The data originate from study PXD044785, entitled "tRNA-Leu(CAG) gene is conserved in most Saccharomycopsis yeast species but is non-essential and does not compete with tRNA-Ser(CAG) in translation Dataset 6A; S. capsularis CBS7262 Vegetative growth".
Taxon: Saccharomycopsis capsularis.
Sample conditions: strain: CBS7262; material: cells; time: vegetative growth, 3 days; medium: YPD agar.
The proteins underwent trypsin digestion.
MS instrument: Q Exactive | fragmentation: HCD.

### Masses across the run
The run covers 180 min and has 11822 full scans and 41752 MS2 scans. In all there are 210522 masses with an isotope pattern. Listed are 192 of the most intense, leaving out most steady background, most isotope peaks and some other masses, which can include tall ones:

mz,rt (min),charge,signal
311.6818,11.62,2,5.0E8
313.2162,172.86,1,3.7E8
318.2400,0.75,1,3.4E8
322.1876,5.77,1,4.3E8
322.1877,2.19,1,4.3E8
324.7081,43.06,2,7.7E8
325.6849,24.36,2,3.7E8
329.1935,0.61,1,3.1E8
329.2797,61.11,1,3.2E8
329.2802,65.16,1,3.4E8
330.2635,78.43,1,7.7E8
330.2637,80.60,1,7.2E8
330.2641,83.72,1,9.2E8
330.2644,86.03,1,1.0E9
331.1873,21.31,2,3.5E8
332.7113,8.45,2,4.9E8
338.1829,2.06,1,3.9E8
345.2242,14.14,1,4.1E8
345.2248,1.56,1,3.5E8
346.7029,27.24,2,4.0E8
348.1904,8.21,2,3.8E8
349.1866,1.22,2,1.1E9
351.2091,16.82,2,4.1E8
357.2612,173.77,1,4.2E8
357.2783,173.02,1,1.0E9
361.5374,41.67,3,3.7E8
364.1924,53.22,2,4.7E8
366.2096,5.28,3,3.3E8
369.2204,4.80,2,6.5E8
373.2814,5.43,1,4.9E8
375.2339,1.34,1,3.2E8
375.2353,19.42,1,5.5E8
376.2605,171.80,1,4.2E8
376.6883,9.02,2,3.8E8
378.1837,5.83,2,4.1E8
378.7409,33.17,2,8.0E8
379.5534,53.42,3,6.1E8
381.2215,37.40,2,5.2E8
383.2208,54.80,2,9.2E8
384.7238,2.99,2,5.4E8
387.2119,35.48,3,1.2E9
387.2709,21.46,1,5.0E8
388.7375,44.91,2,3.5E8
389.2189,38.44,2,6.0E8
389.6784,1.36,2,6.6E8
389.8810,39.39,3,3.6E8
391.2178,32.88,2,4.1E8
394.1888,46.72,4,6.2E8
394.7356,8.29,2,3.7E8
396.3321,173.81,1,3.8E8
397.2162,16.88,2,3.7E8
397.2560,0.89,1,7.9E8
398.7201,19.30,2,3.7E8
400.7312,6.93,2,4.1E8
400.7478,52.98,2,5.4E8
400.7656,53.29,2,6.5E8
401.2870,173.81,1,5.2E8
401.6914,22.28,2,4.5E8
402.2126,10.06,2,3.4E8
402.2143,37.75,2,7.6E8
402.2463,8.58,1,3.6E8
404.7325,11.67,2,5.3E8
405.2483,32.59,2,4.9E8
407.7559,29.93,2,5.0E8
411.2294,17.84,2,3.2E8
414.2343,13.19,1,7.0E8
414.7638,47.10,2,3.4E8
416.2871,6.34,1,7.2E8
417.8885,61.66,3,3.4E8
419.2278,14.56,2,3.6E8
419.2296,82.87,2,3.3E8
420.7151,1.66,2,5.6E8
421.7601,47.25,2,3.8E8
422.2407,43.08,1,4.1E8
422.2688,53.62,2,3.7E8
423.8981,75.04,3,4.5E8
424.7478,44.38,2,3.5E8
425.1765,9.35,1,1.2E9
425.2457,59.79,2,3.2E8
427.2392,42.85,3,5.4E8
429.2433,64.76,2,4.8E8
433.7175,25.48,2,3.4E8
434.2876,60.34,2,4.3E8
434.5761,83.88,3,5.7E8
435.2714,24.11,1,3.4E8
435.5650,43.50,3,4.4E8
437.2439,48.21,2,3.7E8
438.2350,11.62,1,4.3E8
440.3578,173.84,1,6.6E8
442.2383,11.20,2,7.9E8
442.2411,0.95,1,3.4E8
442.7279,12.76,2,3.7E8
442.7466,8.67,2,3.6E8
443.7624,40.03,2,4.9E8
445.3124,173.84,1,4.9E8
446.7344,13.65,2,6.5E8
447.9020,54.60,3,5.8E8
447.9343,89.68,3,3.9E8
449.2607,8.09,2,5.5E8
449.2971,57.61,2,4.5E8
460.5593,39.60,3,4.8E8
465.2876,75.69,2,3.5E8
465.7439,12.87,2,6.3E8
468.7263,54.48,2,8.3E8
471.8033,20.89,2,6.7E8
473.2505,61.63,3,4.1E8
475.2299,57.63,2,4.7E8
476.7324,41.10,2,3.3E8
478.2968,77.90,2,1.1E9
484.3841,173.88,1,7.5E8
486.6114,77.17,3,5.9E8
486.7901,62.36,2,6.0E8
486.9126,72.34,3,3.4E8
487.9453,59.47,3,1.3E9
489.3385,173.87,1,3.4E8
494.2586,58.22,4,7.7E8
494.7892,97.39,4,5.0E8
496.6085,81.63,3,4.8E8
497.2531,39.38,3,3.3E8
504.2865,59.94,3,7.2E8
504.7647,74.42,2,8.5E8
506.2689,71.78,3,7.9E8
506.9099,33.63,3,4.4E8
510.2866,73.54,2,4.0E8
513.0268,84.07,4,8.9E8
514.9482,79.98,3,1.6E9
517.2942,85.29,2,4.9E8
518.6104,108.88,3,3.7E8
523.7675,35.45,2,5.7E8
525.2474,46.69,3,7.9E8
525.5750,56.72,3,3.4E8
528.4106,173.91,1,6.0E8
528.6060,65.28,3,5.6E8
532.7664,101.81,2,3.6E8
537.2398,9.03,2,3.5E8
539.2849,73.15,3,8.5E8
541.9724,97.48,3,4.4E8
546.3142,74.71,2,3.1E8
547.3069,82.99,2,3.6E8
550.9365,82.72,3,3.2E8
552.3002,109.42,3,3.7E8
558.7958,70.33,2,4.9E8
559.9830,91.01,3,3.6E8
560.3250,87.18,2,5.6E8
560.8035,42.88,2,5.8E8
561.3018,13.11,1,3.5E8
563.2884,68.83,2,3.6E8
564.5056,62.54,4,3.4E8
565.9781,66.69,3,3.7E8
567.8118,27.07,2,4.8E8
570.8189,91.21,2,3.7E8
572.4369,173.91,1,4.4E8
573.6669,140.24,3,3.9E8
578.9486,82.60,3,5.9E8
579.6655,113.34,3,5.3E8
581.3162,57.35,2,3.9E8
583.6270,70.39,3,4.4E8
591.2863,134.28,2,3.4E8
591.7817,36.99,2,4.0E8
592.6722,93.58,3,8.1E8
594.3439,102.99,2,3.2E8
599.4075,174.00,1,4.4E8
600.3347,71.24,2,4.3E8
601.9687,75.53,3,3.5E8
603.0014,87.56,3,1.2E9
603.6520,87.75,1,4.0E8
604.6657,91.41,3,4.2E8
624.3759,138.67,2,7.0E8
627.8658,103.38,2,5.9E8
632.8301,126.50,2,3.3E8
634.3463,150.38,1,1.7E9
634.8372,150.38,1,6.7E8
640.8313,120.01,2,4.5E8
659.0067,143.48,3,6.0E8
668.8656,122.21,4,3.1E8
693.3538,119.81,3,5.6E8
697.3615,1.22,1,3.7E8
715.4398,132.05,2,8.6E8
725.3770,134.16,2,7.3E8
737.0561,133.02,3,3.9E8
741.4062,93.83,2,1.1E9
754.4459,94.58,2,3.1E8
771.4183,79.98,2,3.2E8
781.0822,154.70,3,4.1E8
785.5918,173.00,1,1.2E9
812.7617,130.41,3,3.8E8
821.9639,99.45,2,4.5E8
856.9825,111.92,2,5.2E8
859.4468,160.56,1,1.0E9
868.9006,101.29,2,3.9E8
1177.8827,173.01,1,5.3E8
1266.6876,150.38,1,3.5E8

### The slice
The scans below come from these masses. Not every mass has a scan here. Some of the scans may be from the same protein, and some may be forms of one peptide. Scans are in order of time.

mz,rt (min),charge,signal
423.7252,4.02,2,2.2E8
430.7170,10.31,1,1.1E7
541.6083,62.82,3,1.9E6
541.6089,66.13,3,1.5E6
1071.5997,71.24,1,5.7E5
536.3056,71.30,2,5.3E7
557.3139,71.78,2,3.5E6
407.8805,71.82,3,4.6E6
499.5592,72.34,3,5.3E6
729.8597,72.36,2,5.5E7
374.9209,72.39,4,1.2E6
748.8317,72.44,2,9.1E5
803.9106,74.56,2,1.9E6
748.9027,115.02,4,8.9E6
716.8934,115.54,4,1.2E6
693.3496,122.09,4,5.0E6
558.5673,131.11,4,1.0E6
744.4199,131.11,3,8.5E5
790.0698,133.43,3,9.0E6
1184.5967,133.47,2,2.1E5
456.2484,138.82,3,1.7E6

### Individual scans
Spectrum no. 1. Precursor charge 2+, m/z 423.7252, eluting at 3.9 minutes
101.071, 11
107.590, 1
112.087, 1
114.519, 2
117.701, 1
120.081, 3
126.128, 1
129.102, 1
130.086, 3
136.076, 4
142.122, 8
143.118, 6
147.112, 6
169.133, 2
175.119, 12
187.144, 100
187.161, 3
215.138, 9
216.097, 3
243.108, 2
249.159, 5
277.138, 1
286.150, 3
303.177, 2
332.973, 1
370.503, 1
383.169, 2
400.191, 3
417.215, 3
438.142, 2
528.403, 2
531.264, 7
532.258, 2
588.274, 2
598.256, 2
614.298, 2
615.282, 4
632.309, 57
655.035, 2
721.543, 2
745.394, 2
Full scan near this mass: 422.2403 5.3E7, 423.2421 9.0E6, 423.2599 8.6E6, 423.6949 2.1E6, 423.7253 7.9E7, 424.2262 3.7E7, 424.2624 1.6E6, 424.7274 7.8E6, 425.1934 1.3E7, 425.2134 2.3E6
Interpreted peaks: y1 = 175.119 | y2 = 303.177 | y3 = 417.215 | y4 = 531.264 | y5 = 632.309 | y6 = 745.394 | b2 = 215.138 | y2-NH3 = 286.150 | y3-NH3 = 400.191 | y5-H2O = 614.298 | y5-NH3 = 615.282 | a2 = 187.144 | internal TN = 216.097 | internal NQ = 243.108 | Q immonium = 101.071 | R-NH3 immonium = 112.087
Ranked matches:
1. TITNNQR, probability 99%
Source protein: Phosphoglycerate kinase (DASC09_031200, A0AAV5QN90, Saccharomycopsis crataegensis)

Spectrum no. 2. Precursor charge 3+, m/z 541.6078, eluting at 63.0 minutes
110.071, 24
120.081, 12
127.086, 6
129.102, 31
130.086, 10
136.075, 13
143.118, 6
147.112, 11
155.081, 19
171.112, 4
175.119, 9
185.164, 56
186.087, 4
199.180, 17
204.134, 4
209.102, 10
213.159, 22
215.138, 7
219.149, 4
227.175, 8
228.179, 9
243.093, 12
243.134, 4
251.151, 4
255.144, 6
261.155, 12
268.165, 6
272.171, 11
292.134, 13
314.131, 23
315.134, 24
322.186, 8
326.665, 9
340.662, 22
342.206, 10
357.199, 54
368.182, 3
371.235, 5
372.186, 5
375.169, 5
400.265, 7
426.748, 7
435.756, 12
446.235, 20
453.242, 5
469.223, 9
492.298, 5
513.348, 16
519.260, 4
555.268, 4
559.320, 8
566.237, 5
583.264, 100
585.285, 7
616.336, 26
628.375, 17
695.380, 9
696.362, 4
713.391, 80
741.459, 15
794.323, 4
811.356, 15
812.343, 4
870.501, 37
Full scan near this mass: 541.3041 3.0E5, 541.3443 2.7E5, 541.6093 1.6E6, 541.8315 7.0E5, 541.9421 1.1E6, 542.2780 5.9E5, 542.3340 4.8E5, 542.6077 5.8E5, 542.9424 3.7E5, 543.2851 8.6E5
Interpreted peaks: y1 = 147.112 | y2 = 204.134 | y3 = 261.155 | y5 = 446.235 | y6 = 559.320 | y7 = 616.336 | y8 = 713.391 | y8++ = 357.199 | b2 = 209.102 | b3 = 322.186 | b4 = 469.223 | b5 = 583.264 | b5++ = 292.134 | b6++ = 340.662 | b7 = 811.356 | y1-H2O = 129.102 | y1-NH3 = 130.086 | y4-NH3 = 372.186 | y8-NH3 = 696.362 | b5-NH3 = 566.237 | b7-NH3 = 794.323 | a5 = 555.268 | internal PG-CO = 127.086 | internal GL-CO = 143.118 | internal PG = 155.081 | internal GL = 171.112 | internal GQ = 186.087 | internal HL = 251.151 | internal PGL = 268.165 | internal LM[Oxidation]N = 375.169 | internal PGLGQ = 453.242 | H immonium = 110.071
Ranked matches:
1. AHLM[Oxidation]NPMVPGLGQGGK, probability 99%
Source protein: Tyrosine--tRNA ligase (DASC09_039750, A0AAV5QQU1, Saccharomycopsis crataegensis)

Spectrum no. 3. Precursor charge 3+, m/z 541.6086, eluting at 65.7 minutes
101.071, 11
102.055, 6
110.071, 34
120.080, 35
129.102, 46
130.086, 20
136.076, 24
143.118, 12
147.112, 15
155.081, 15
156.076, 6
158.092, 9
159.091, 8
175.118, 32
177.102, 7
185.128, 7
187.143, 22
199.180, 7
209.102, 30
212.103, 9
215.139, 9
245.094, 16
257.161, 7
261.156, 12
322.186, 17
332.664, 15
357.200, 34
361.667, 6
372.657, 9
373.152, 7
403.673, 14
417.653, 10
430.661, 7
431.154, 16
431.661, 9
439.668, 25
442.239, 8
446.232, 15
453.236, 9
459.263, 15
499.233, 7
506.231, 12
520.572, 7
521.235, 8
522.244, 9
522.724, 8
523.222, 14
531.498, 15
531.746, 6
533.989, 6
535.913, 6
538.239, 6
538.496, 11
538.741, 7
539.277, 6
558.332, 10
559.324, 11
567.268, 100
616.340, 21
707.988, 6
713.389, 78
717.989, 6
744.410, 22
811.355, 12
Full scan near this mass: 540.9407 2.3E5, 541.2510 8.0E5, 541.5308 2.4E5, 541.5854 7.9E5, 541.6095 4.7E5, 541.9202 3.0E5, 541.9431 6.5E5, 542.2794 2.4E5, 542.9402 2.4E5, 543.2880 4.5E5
Same precursor as scan 2, but 3 min later. A modification may sit on another residue here, which would move the fragments between the two sites. Recurring here: that scan's b7, y1, y3, y5, y6, y7, y8 and y8++.
Interpreted peaks: y1 = 147.112 | y3 = 261.156 | y5 = 446.232 | y6 = 559.324 | y7 = 616.340 | y8 = 713.389 | y8++ = 357.200 | b2 = 209.102 | b3 = 322.186 | b5 = 567.268 | b6++ = 332.664 | b7 = 811.355 | y1-H2O = 129.102 | y1-NH3 = 130.086 | a5 = 539.277 | internal PG = 155.081 | internal NP = 212.103 | internal PM[Oxidation] = 245.094 | Q immonium = 101.071 | H immonium = 110.071
Ranked matches:
1. AHLMNPM[Oxidation]VPGLGQGGK, probability 99%
Source protein: Tyrosine--tRNA ligase (DASC09_039750, A0AAV5QQU1, Saccharomycopsis crataegensis)

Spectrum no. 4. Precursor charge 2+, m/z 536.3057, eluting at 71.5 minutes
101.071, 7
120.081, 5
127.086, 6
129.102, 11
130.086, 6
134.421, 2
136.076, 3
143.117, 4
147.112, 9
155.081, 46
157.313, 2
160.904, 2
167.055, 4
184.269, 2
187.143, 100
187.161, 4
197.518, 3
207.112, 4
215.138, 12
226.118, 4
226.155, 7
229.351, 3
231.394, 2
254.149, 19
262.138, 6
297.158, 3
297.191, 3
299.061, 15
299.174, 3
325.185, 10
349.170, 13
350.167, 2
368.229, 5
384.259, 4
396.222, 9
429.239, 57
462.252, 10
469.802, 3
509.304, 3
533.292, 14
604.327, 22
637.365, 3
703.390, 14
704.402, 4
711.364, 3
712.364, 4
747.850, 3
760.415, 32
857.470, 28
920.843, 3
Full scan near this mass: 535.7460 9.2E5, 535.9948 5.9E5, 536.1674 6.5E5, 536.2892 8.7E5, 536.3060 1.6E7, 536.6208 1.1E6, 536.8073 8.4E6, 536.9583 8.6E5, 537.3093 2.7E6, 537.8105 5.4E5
Interpreted peaks: y1 = 147.112 | y2 = 262.138 | y3 = 349.170 | y4 = 462.252 | y5 = 533.292 | y6 = 604.327 | y7 = 703.390 | y8 = 760.415 | y9 = 857.470 | y9++ = 429.239 | b2 = 215.138 | y1-H2O = 129.102 | y1-NH3 = 130.086 | a2 = 187.143 | internal PG-CO = 127.086 | internal PG = 155.081 | internal PGV = 254.149 | internal PGVA = 325.185 | internal PGVAA = 396.222 | internal PGVAAL = 509.304
Ranked matches:
1. TLPGVAALSDK, probability 99%
Source protein: Phosphoglycerate kinase (DASC09_031200, A0AAV5QN90, Saccharomycopsis crataegensis)

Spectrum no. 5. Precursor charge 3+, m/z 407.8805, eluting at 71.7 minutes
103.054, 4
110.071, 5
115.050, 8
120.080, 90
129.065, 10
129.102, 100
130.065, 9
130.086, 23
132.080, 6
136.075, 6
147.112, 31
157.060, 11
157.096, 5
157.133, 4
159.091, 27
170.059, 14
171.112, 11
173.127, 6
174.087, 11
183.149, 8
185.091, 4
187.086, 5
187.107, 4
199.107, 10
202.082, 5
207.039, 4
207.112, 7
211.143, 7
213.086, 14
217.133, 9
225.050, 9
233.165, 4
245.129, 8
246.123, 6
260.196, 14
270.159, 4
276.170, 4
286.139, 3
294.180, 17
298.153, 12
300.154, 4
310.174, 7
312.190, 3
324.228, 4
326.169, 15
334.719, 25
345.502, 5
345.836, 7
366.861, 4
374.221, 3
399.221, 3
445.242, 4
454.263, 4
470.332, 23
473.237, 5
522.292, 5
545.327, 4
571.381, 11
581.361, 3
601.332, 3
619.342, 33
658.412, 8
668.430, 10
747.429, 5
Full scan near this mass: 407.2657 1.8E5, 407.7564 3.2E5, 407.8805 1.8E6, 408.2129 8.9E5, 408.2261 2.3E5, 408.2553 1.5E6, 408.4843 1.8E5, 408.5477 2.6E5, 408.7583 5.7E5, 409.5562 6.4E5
Interpreted peaks: y1 = 147.112 | y2 = 294.180 | y4 = 522.292 | y5 = 619.342 | y5++ = 310.174 | y6++ = 374.221 | b2 = 202.082 | y1-H2O = 129.102 | y1-NH3 = 130.086 | y2-H2O = 276.170 | y5-H2O = 601.332 | a2 = 174.087 | internal PDL = 326.169 | internal KPDL = 454.263 | internal PDLF = 473.237 | F immonium = 120.080 | W immonium = 159.091
Ranked matches:
1. NSSWKPDLFK, probability 99%
Source protein: 2,4-dienoyl-CoA reductase [(3E)-enoyl-CoA-producing] (DASC09_056860, A0AAV5QV94, Saccharomycopsis crataegensis)

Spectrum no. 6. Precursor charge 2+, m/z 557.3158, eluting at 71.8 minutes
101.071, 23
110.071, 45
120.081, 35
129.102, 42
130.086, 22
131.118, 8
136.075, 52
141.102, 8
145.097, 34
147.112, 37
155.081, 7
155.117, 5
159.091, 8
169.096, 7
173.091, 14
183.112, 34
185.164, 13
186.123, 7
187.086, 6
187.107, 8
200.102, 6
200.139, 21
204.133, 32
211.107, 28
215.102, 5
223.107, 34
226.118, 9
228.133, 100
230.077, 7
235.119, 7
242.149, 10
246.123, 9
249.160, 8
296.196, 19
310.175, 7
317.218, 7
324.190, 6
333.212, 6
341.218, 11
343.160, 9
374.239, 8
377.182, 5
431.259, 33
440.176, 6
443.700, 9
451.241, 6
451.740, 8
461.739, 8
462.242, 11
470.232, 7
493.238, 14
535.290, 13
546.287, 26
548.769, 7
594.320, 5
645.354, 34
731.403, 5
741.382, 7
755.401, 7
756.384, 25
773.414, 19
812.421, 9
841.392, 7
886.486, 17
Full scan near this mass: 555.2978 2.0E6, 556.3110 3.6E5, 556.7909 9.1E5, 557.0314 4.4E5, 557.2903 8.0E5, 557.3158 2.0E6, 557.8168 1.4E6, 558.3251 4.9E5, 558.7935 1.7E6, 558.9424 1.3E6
Interpreted peaks: y1 = 147.112 | y2 = 204.133 | y3 = 317.218 | y4 = 374.239 | y5 = 431.259 | y6 = 546.287 | y7 = 645.354 | y8 = 773.414 | b2 = 228.133 | b3 = 341.218 | y1-H2O = 129.102 | y1-NH3 = 130.086 | y2-H2O = 186.123 | y2-NH3 = 187.107 | y8-H2O = 755.401 | y8-NH3 = 756.384 | b2-NH3 = 211.107 | b3-NH3 = 324.190 | a2 = 200.139 | internal VD = 215.102 | internal DGG = 230.077 | internal IQ = 242.149 | internal QVD = 343.160 | Q immonium = 101.071
Ranked matches:
1. LNIQVDGGLGK, probability 99%
Source protein: Ribulose-phosphate 3-epimerase (DASC09_033310, A0AAV5QN01, Saccharomycopsis crataegensis)

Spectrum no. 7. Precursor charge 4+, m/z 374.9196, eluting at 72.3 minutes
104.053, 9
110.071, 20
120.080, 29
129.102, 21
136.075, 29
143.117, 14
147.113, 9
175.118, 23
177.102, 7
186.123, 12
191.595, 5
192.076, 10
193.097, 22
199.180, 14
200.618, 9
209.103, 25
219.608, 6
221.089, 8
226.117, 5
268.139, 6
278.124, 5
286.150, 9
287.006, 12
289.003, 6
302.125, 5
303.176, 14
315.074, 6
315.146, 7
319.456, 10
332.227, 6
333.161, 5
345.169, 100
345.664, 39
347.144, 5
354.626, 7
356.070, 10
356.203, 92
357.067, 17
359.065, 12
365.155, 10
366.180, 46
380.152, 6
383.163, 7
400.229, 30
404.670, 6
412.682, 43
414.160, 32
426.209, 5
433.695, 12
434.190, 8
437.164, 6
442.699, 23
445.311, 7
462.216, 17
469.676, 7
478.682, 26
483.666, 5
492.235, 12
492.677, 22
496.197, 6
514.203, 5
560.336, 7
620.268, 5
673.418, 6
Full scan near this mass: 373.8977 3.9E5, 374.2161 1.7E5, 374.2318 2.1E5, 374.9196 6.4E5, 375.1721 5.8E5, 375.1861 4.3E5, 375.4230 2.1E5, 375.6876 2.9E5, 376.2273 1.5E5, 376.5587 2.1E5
Interpreted peaks: y1 = 175.118 | y2 = 303.176 | y3 = 400.229 | y3++ = 200.618 | y7++ = 442.699 | y8++ = 492.235 | b2 = 209.103 | b4 = 383.163 | b5 = 514.203 | b9++ = 492.677 | y2-NH3 = 286.150 | y7-H2O++ = 433.695 | y7-NH3++ = 434.190 | b3-H2O = 278.124 | b4-H2O = 365.155 | b5-H2O = 496.197 | a3 = 268.139 | M immonium = 104.053 | H immonium = 110.071 | F immonium = 120.080
Ranked matches:
1. AHSSMVGFELPQR, carrying a calcium ion in place of two protons (+37.947 Da) at an undetermined site, probability 90%
Source protein: Phosphoglycerate kinase (DASC09_031200, A0AAV5QN90, Saccharomycopsis crataegensis)

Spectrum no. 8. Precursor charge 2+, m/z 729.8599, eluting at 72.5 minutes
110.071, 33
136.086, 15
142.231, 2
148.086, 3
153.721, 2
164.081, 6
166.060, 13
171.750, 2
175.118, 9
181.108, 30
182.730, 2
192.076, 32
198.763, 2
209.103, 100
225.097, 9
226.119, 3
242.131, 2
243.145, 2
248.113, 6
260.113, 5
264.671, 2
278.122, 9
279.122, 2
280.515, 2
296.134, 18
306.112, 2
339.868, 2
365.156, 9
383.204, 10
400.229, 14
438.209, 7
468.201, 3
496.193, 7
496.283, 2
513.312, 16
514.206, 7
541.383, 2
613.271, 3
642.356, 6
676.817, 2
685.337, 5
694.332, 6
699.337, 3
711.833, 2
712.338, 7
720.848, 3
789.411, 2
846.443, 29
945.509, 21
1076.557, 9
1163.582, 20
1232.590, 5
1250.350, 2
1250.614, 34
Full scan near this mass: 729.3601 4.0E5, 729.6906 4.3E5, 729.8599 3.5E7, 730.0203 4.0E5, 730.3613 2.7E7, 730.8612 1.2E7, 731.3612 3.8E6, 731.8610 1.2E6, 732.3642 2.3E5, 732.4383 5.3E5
Against scan 7, this peptide measures about 37.94 Da lighter. Shared peaks include that scan's b2, b5, y1 and y3.
Interpreted peaks: y1 = 175.118 | y3 = 400.229 | y4 = 513.312 | y5 = 642.356 | y7 = 846.443 | y8 = 945.509 | y9 = 1076.557 | y10 = 1163.582 | y11 = 1250.614 | b2 = 209.103 | b3 = 296.134 | b5 = 514.206 | b6 = 613.271 | y3-NH3 = 383.204 | y4-NH3 = 496.283 | y12-H2O++ = 685.337 | b3-H2O = 278.122 | b4-H2O = 365.156 | b5-H2O = 496.193 | a2 = 181.108 | parent-H2O++ = 720.848 | internal HS = 225.097 | internal PQ = 226.119 | internal SSM = 306.112 | H immonium = 110.071
Ranked matches:
1. AHSSMVGFELPQR, probability 99%
Source protein: Phosphoglycerate kinase (DASC09_031200, A0AAV5QN90, Saccharomycopsis crataegensis)

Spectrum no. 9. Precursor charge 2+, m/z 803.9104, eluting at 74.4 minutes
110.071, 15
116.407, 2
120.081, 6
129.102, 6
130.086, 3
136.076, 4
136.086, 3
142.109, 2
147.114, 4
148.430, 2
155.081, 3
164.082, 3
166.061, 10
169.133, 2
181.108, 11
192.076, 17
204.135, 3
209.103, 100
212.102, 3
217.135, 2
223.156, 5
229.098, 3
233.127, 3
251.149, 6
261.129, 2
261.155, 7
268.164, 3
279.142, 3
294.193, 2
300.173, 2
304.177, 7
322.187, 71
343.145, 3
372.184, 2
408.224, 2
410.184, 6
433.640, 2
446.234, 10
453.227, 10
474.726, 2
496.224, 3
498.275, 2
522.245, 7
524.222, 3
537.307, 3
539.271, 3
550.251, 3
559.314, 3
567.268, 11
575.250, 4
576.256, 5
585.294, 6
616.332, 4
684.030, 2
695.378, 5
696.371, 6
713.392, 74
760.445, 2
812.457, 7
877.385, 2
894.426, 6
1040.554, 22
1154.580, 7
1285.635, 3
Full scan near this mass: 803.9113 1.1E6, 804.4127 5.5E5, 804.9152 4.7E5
Compared with scan 2, the neutral mass is about 16.00 Da lighter. Shared peaks include scan 2's b3, y1, y2, y3, y5, y6, y7 and y8. Shifted by that mass: scan 2's b4 to 453.227, b5 to 567.268.
Interpreted peaks: y1 = 147.114 | y2 = 204.135 | y3 = 261.155 | y5 = 446.234 | y6 = 559.314 | y7 = 616.332 | y8 = 713.392 | y9 = 812.457 | y11 = 1040.554 | y13 = 1285.635 | b2 = 209.103 | b3 = 322.187 | b4 = 453.227 | b5 = 567.268 | b8 = 894.426 | y1-H2O = 129.102 | y1-NH3 = 130.086 | y4-NH3 = 372.184 | y8-NH3 = 696.371 | b3-H2O = 304.177 | a2 = 181.108 | a3 = 294.193 | a5 = 539.271 | internal PG = 155.081 | internal NP = 212.102 | internal HL-CO = 223.156 | internal PM = 229.098 | internal HL = 251.149 | internal PGL = 268.164 | internal MNP = 343.145 | H immonium = 110.071
Ranked matches:
1. AHLMNPMVPGLGQGGK, probability 99%
Source protein: Tyrosine--tRNA ligase (DASC09_039750, A0AAV5QQU1, Saccharomycopsis crataegensis)

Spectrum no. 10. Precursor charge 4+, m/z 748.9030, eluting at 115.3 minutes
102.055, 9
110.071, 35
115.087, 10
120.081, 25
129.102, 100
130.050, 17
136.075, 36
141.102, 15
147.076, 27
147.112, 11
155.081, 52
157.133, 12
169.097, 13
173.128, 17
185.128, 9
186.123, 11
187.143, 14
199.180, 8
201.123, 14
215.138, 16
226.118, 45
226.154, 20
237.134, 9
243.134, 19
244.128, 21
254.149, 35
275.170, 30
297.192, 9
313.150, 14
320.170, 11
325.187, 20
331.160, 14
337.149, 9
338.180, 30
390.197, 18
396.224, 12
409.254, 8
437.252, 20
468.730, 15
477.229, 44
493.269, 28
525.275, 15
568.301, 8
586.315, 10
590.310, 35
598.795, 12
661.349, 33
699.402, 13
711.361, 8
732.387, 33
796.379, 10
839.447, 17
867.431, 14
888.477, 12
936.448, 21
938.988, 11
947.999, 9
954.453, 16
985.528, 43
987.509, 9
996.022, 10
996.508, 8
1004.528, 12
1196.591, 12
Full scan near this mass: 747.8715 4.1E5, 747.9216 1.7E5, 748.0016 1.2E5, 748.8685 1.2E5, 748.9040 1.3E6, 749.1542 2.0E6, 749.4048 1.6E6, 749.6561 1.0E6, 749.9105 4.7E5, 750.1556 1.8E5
Interpreted peaks: y1 = 147.076 | y2 = 275.170 | y3 = 390.197 | y4 = 477.229 | y5 = 590.310 | y6 = 661.349 | y7 = 732.387 | y9 = 888.477 | y10 = 985.528 | y10++ = 493.269 | b2 = 201.123 | b3 = 338.180 | b4 = 437.252 | b10 = 867.431 | b11 = 954.453 | b13 = 1196.591 | b13++ = 598.795 | b19++ = 947.999 | b20++ = 1004.528 | b26+++ = 839.447 | y1-NH3 = 130.050 | b3-H2O = 320.170 | b11-H2O = 936.448 | b11-H2O++ = 468.730 | b12-H2O++ = 525.275 | b19-H2O++ = 938.988 | b20-NH3++ = 996.022 | a2 = 173.128 | a4 = 409.254 | internal PG = 155.081 | internal AL-CO = 157.133 | internal AL = 185.128 | internal TL-CO = 187.143 | internal TL = 215.138 | internal HV = 237.134 | internal LE = 243.134 | internal DK = 244.128 | internal PGV = 254.149 | internal SDK-H2O = 313.150 | internal PGVA = 325.187 | internal SDK = 331.160 | internal PGVAA = 396.224 | E immonium = 102.055 | H immonium = 110.071
Ranked matches:
1. LSHVSTGGGASLELLEGK[Carbamidomethyl]TLPGVAALSDKQ, probability 65%
Source protein: Phosphoglycerate kinase (DASC09_031200, A0AAV5QN90, Saccharomycopsis crataegensis), if the peptide is right

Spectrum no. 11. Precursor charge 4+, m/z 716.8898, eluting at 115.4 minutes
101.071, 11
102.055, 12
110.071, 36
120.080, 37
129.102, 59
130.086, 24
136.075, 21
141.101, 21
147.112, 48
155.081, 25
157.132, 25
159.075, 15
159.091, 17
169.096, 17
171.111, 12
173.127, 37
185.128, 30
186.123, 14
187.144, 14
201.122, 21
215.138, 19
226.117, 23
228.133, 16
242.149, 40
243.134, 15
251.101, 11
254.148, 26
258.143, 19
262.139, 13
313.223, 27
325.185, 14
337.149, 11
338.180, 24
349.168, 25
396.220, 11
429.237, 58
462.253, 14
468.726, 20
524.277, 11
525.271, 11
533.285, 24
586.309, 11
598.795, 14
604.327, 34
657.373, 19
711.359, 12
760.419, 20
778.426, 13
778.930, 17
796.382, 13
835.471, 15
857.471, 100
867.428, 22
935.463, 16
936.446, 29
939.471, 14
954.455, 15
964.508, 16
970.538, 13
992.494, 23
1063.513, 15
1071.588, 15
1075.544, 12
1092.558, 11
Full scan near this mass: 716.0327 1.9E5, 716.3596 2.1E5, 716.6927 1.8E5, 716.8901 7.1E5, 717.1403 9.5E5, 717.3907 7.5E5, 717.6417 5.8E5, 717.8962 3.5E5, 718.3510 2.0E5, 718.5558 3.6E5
Against scan 4, this peptide measures about 1792.93 Da heavier. The peaks in common include that scan's y2, y3, y4, y5, y6, y8, y9 and y9++.
Interpreted peaks: y1 = 147.112 | y2 = 262.139 | y3 = 349.168 | y4 = 462.253 | y5 = 533.285 | y6 = 604.327 | y8 = 760.419 | y9 = 857.471 | y9++ = 429.237 | y10 = 970.538 | y11 = 1071.588 | y13++ = 657.373 | y15++ = 778.426 | b2 = 201.122 | b3 = 338.180 | b5 = 524.277 | b9 = 796.382 | b10 = 867.428 | b11 = 954.455 | b13++ = 598.795 | y1-H2O = 129.102 | y1-NH3 = 130.086 | y5-H2O++ = 258.143 | y6-H2O = 586.309 | b11-H2O = 936.446 | b11-H2O++ = 468.726 | b12-H2O++ = 525.271 | b19-NH3++ = 939.471 | a2 = 173.127 | internal PG = 155.081 | internal AL-CO = 157.132 | internal TG = 159.075 | internal VA = 171.111 | internal AL = 185.128 | internal TL-CO = 187.144 | internal TL = 215.138 | internal GVA = 228.133 | internal VAA = 242.149 | internal LE = 243.134 | internal PGV = 254.148 | internal PGVA = 325.185 | internal PGVAA = 396.220 | E immonium = 102.055 | H immonium = 110.071 | y15++ isotope = 778.930
Ranked matches:
1. LSHVSTGGGASLELLEGK[Carbamidomethyl]TLPGVAALSDK, probability 70%
Source protein: Phosphoglycerate kinase (DASC09_031200, A0AAV5QN90, Saccharomycopsis crataegensis), if the peptide is right

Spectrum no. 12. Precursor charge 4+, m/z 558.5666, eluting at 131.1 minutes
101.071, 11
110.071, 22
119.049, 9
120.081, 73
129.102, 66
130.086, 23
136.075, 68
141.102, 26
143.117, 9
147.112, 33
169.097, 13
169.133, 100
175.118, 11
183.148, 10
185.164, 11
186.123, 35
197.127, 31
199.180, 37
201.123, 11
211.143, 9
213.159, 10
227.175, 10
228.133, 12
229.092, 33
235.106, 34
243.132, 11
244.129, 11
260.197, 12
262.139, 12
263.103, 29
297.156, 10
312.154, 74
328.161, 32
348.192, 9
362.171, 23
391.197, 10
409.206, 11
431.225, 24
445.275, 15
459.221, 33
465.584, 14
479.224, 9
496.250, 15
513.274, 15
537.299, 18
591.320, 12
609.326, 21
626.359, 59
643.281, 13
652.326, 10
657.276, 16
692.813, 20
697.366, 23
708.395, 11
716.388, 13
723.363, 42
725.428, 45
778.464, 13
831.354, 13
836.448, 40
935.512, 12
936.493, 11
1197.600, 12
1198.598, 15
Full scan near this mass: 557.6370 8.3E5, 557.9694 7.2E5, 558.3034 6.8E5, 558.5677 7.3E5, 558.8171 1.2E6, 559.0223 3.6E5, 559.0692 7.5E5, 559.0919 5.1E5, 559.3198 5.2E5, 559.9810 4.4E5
Interpreted peaks: y1 = 147.112 | y2 = 262.139 | y3 = 409.206 | y4 = 537.299 | y5 = 652.326 | y6 = 723.363 | y7 = 836.448 | y8 = 935.512 | y10 = 1197.600 | y12++ = 697.366 | b2 = 229.092 | b3 = 328.161 | b4 = 513.274 | b5 = 626.359 | b6 = 725.428 | y1-H2O = 129.102 | y1-NH3 = 130.086 | y2-H2O = 244.129 | y3-H2O = 391.197 | b4-NH3 = 496.250 | b5-NH3 = 609.326 | b6-NH3 = 708.395 | internal PVD = 312.154 | internal VDF = 362.171 | internal PVDF = 459.221 | F immonium = 120.081 | y10 isotope = 1198.598
Ranked matches:
1. NNVK[Carbamidomethyl]IVLPVDFVIADKFDK, probability 90%
Source protein: Phosphoglycerate kinase (DASC09_031200, A0AAV5QN90, Saccharomycopsis crataegensis)

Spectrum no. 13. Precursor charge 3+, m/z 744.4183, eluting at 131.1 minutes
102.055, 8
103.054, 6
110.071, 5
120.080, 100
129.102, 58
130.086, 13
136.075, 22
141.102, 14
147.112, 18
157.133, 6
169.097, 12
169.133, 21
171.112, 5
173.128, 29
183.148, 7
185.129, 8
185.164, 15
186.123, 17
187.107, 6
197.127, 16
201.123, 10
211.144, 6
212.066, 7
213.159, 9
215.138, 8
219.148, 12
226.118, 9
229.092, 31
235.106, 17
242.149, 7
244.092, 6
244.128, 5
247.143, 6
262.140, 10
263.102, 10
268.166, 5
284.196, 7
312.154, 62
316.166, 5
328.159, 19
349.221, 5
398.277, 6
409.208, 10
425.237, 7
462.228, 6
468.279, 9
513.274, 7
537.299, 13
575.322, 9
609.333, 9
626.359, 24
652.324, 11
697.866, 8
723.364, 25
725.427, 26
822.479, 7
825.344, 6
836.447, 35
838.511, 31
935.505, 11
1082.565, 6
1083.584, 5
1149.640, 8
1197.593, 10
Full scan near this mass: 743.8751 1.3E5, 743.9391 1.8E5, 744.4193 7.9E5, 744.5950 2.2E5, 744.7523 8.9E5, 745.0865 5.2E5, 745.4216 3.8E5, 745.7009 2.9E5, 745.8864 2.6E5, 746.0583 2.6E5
Same neutral mass as scan 12, in a different charge state and at about the same time. Shared peaks include that scan's y2, y3, y4, y5, y6, y7, y8 and y10.
Interpreted peaks: y1 = 147.112 | y2 = 262.140 | y3 = 409.208 | y4 = 537.299 | y5 = 652.324 | y6 = 723.364 | y7 = 836.447 | y8 = 935.505 | y10 = 1197.593 | b2 = 229.092 | b3 = 328.159 | b4 = 513.274 | b5 = 626.359 | b6 = 725.427 | b7 = 838.511 | b8++ = 468.279 | b10 = 1149.640 | y1-H2O = 129.102 | y1-NH3 = 130.086 | y2-H2O = 244.128 | b2-NH3 = 212.066 | b5-NH3 = 609.333 | internal IA-CO = 157.133 | internal PV-CO = 169.133 | internal LP-CO = 183.148 | internal IA = 185.129 | internal IV-CO = 185.164 | internal PV = 197.127 | internal LP = 211.144 | internal IV = 213.159 | internal FV-CO = 219.148 | internal DF-CO = 235.106 | internal FV = 247.143 | internal DF = 263.102 | internal VIA = 284.196 | internal PVD = 312.154 | internal VK[Carbamidomethyl]I = 398.277 | internal LPVD = 425.237 | F immonium = 120.080
Ranked matches:
1. NNVK[Carbamidomethyl]IVLPVDFVIADKFDK, probability 90%
Source protein: Phosphoglycerate kinase (DASC09_031200, A0AAV5QN90, Saccharomycopsis crataegensis)

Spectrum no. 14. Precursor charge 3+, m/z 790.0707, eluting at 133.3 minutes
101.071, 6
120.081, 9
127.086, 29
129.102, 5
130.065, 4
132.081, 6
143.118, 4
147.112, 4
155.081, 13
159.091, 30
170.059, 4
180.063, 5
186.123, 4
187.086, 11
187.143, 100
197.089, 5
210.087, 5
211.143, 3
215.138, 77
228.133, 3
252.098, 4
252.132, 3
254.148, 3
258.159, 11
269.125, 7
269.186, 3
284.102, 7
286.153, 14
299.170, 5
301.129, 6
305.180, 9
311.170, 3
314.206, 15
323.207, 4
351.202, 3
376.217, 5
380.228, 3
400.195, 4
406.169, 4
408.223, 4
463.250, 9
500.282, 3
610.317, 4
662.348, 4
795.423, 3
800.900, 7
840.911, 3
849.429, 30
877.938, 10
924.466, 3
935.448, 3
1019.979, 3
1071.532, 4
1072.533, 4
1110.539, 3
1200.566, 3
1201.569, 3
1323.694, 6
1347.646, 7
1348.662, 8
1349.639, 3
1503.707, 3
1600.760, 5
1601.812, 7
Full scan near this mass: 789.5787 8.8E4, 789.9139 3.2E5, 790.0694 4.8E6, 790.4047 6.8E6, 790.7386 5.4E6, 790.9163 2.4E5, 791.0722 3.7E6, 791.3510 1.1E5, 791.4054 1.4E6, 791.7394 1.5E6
Interpreted peaks: y1 = 147.112 | y3 = 305.180 | y4 = 376.217 | y5 = 463.250 | y6 = 610.317 | y7 = 795.423 | y8 = 924.466 | y9 = 1071.532 | y11 = 1347.646 | y14++ = 800.900 | y15++ = 849.429 | y16++ = 877.938 | b2 = 215.138 | b3 = 314.206 | b4 = 500.282 | y1-H2O = 129.102 | y15-NH3++ = 840.911 | a2 = 187.143 | internal GP-CO = 127.086 | internal GP = 155.081 | internal GPP = 252.132 | internal PGV = 254.148 | internal VW-CO = 258.159 | internal NGP = 269.125 | internal VW = 286.153 | internal WN = 301.129 | internal PPGV = 351.202 | internal VWN = 400.195 | F immonium = 120.081 | W immonium = 159.091 | y9 isotope = 1072.533
Ranked matches:
1. TIVWNGPPGVFEFEK[Carbamidomethyl]FSAGTK, probability 90%
Source protein: Phosphoglycerate kinase (DASC09_031200, A0AAV5QN90, Saccharomycopsis crataegensis)

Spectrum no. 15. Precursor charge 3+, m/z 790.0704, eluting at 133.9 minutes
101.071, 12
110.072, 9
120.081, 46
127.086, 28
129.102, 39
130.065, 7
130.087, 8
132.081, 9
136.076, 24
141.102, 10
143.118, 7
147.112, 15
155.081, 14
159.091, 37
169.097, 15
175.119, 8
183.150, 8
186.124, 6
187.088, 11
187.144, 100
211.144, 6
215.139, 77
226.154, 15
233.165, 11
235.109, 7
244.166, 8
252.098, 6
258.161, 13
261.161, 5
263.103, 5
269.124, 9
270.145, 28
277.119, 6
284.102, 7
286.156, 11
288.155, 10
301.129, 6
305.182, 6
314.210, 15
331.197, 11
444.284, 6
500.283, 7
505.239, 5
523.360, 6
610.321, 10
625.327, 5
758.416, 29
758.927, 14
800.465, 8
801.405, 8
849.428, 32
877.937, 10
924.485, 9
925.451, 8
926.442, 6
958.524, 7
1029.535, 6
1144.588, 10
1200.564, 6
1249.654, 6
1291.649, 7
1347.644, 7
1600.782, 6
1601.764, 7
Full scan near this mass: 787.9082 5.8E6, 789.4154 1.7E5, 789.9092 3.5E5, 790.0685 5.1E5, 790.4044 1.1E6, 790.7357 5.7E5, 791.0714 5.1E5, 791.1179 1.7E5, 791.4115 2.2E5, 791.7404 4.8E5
Same precursor as scan 14. Shared peaks include that scan's b4, y1, y3, y6, y8, y11, y15++ and y16++.
Interpreted peaks: y1 = 147.112 | y3 = 305.182 | y6 = 610.321 | y8 = 924.485 | y11 = 1347.644 | y14 = 1600.782 | y15++ = 849.428 | y16++ = 877.937 | b2 = 215.139 | b3 = 314.210 | b4 = 500.283 | y1-H2O = 129.102 | y1-NH3 = 130.087 | y3-NH3 = 288.155 | y17-NH3++ = 926.442 | a2 = 187.144 | internal GP-CO = 127.086 | internal GP = 155.081 | internal FS = 235.109 | internal VW-CO = 258.161 | internal NGP = 269.124 | internal FE = 277.119 | internal VW = 286.156 | internal WN = 301.129 | F immonium = 120.081 | W immonium = 159.091
Ranked matches:
1. TIVWNGPPGVFEFEK[Carbamidomethyl]FSAGTK, probability 70%
Source protein: Phosphoglycerate kinase (DASC09_031200, A0AAV5QN90, Saccharomycopsis crataegensis), if the peptide is right

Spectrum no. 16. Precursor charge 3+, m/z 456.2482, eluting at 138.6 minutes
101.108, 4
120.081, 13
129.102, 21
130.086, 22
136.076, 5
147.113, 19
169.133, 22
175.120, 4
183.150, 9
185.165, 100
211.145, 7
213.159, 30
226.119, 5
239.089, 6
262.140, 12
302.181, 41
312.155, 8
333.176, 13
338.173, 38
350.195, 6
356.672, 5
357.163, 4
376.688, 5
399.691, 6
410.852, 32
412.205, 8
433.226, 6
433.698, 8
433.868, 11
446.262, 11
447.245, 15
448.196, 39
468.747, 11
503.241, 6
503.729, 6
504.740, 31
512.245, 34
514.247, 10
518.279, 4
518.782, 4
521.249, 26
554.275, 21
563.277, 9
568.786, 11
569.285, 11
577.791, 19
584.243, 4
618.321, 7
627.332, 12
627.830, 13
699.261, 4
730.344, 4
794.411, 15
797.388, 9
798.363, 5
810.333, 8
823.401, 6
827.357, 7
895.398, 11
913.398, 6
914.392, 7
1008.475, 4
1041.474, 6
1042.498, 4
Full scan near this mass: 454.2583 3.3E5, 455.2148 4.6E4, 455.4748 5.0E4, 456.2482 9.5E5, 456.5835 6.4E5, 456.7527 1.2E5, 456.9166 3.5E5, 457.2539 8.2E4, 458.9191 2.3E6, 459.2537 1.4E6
Interpreted peaks: y1 = 147.113 | y2 = 262.140 | y3 = 333.176 | y4 = 446.262 | y9++ = 521.249 | y10++ = 577.791 | y11++ = 627.332 | b2 = 213.159 | y1-H2O = 129.102 | y1-NH3 = 130.086 | y7-H2O = 827.357 | y9-H2O++ = 512.245 | y10-H2O++ = 568.786 | y11-H2O++ = 618.321 | a2 = 185.165 | internal LP-CO = 183.150 | internal LP = 211.145 | K immonium = 101.108 | F immonium = 120.081 | y10-H2O++ isotope = 569.285 | y11++ isotope = 627.830
Ranked matches:
1. IVLPVDFVIADK plus a calcium ion in place of two protons (+37.947 Da), site not determined, probability 90%
Source protein: Phosphoglycerate kinase (DASC09_031200, A0AAV5QN90, Saccharomycopsis crataegensis)

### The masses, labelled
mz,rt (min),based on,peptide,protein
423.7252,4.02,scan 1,TITNNQR,Phosphoglycerate kinase (A0AAV5QN90)
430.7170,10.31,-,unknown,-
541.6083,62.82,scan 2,AHLM[Oxidation]NPMVPGLGQGGK,Tyrosine--tRNA ligase (A0AAV5QQU1)
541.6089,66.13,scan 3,AHLMNPM[Oxidation]VPGLGQGGK,Tyrosine--tRNA ligase (A0AAV5QQU1)
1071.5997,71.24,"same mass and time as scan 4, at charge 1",TLPGVAALSDK,Phosphoglycerate kinase (A0AAV5QN90)
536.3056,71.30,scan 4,TLPGVAALSDK,Phosphoglycerate kinase (A0AAV5QN90)
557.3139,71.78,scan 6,LNIQVDGGLGK,Ribulose-phosphate 3-epimerase (A0AAV5QN01)
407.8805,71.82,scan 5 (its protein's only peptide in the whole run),NSSWKPDLFK,"2,4-dienoyl-CoA reductase [(3E)-enoyl-CoA-producing] (A0AAV5QV94) (rests on one peptide)"
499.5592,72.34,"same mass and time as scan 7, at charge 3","AHSSMVGFELPQR plus a calcium ion in place of two protons (+37.947 Da), site not determined",Phosphoglycerate kinase (A0AAV5QN90)
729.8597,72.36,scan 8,AHSSMVGFELPQR,Phosphoglycerate kinase (A0AAV5QN90)
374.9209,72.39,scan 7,AHSSMVGFELPQR with a calcium ion in place of two protons (+37.947 Da); the site is not settled,Phosphoglycerate kinase (A0AAV5QN90)
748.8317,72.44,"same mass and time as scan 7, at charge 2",AHSSMVGFELPQR with a calcium ion in place of two protons (+37.947 Da) (unlocalised),Phosphoglycerate kinase (A0AAV5QN90)
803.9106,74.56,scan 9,AHLMNPMVPGLGQGGK,Tyrosine--tRNA ligase (A0AAV5QQU1)
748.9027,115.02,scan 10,LSHVSTGGGASLELLEGK[Carbamidomethyl]TLPGVAALSDKQ (uncertain),"Phosphoglycerate kinase (A0AAV5QN90), if the peptide is right"
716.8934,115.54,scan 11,LSHVSTGGGASLELLEGK[Carbamidomethyl]TLPGVAALSDK (uncertain),"Phosphoglycerate kinase (A0AAV5QN90), if the peptide is right"
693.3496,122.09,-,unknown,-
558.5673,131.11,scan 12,NNVK[Carbamidomethyl]IVLPVDFVIADKFDK,Phosphoglycerate kinase (A0AAV5QN90)
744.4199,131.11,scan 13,NNVK[Carbamidomethyl]IVLPVDFVIADKFDK,Phosphoglycerate kinase (A0AAV5QN90)
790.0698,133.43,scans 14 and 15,TIVWNGPPGVFEFEK[Carbamidomethyl]FSAGTK,Phosphoglycerate kinase (A0AAV5QN90)
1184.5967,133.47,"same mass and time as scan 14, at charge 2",TIVWNGPPGVFEFEK[Carbamidomethyl]FSAGTK,Phosphoglycerate kinase (A0AAV5QN90)
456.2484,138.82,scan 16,"IVLPVDFVIADK and a calcium ion in place of two protons (+37.947 Da), position not fixed by the fragments",Phosphoglycerate kinase (A0AAV5QN90)

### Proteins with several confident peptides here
- Scans 1, 4, 7, 8, 12, 13, 14 and 16: 6 peptides of Phosphoglycerate kinase (DASC09_031200, A0AAV5QN90, Saccharomycopsis crataegensis). These scans cover residues 33-39, 170-182, 274-292, 331-351 and 405-415 of its 416 residues. Scans 10, 11 and 15 may belong here too.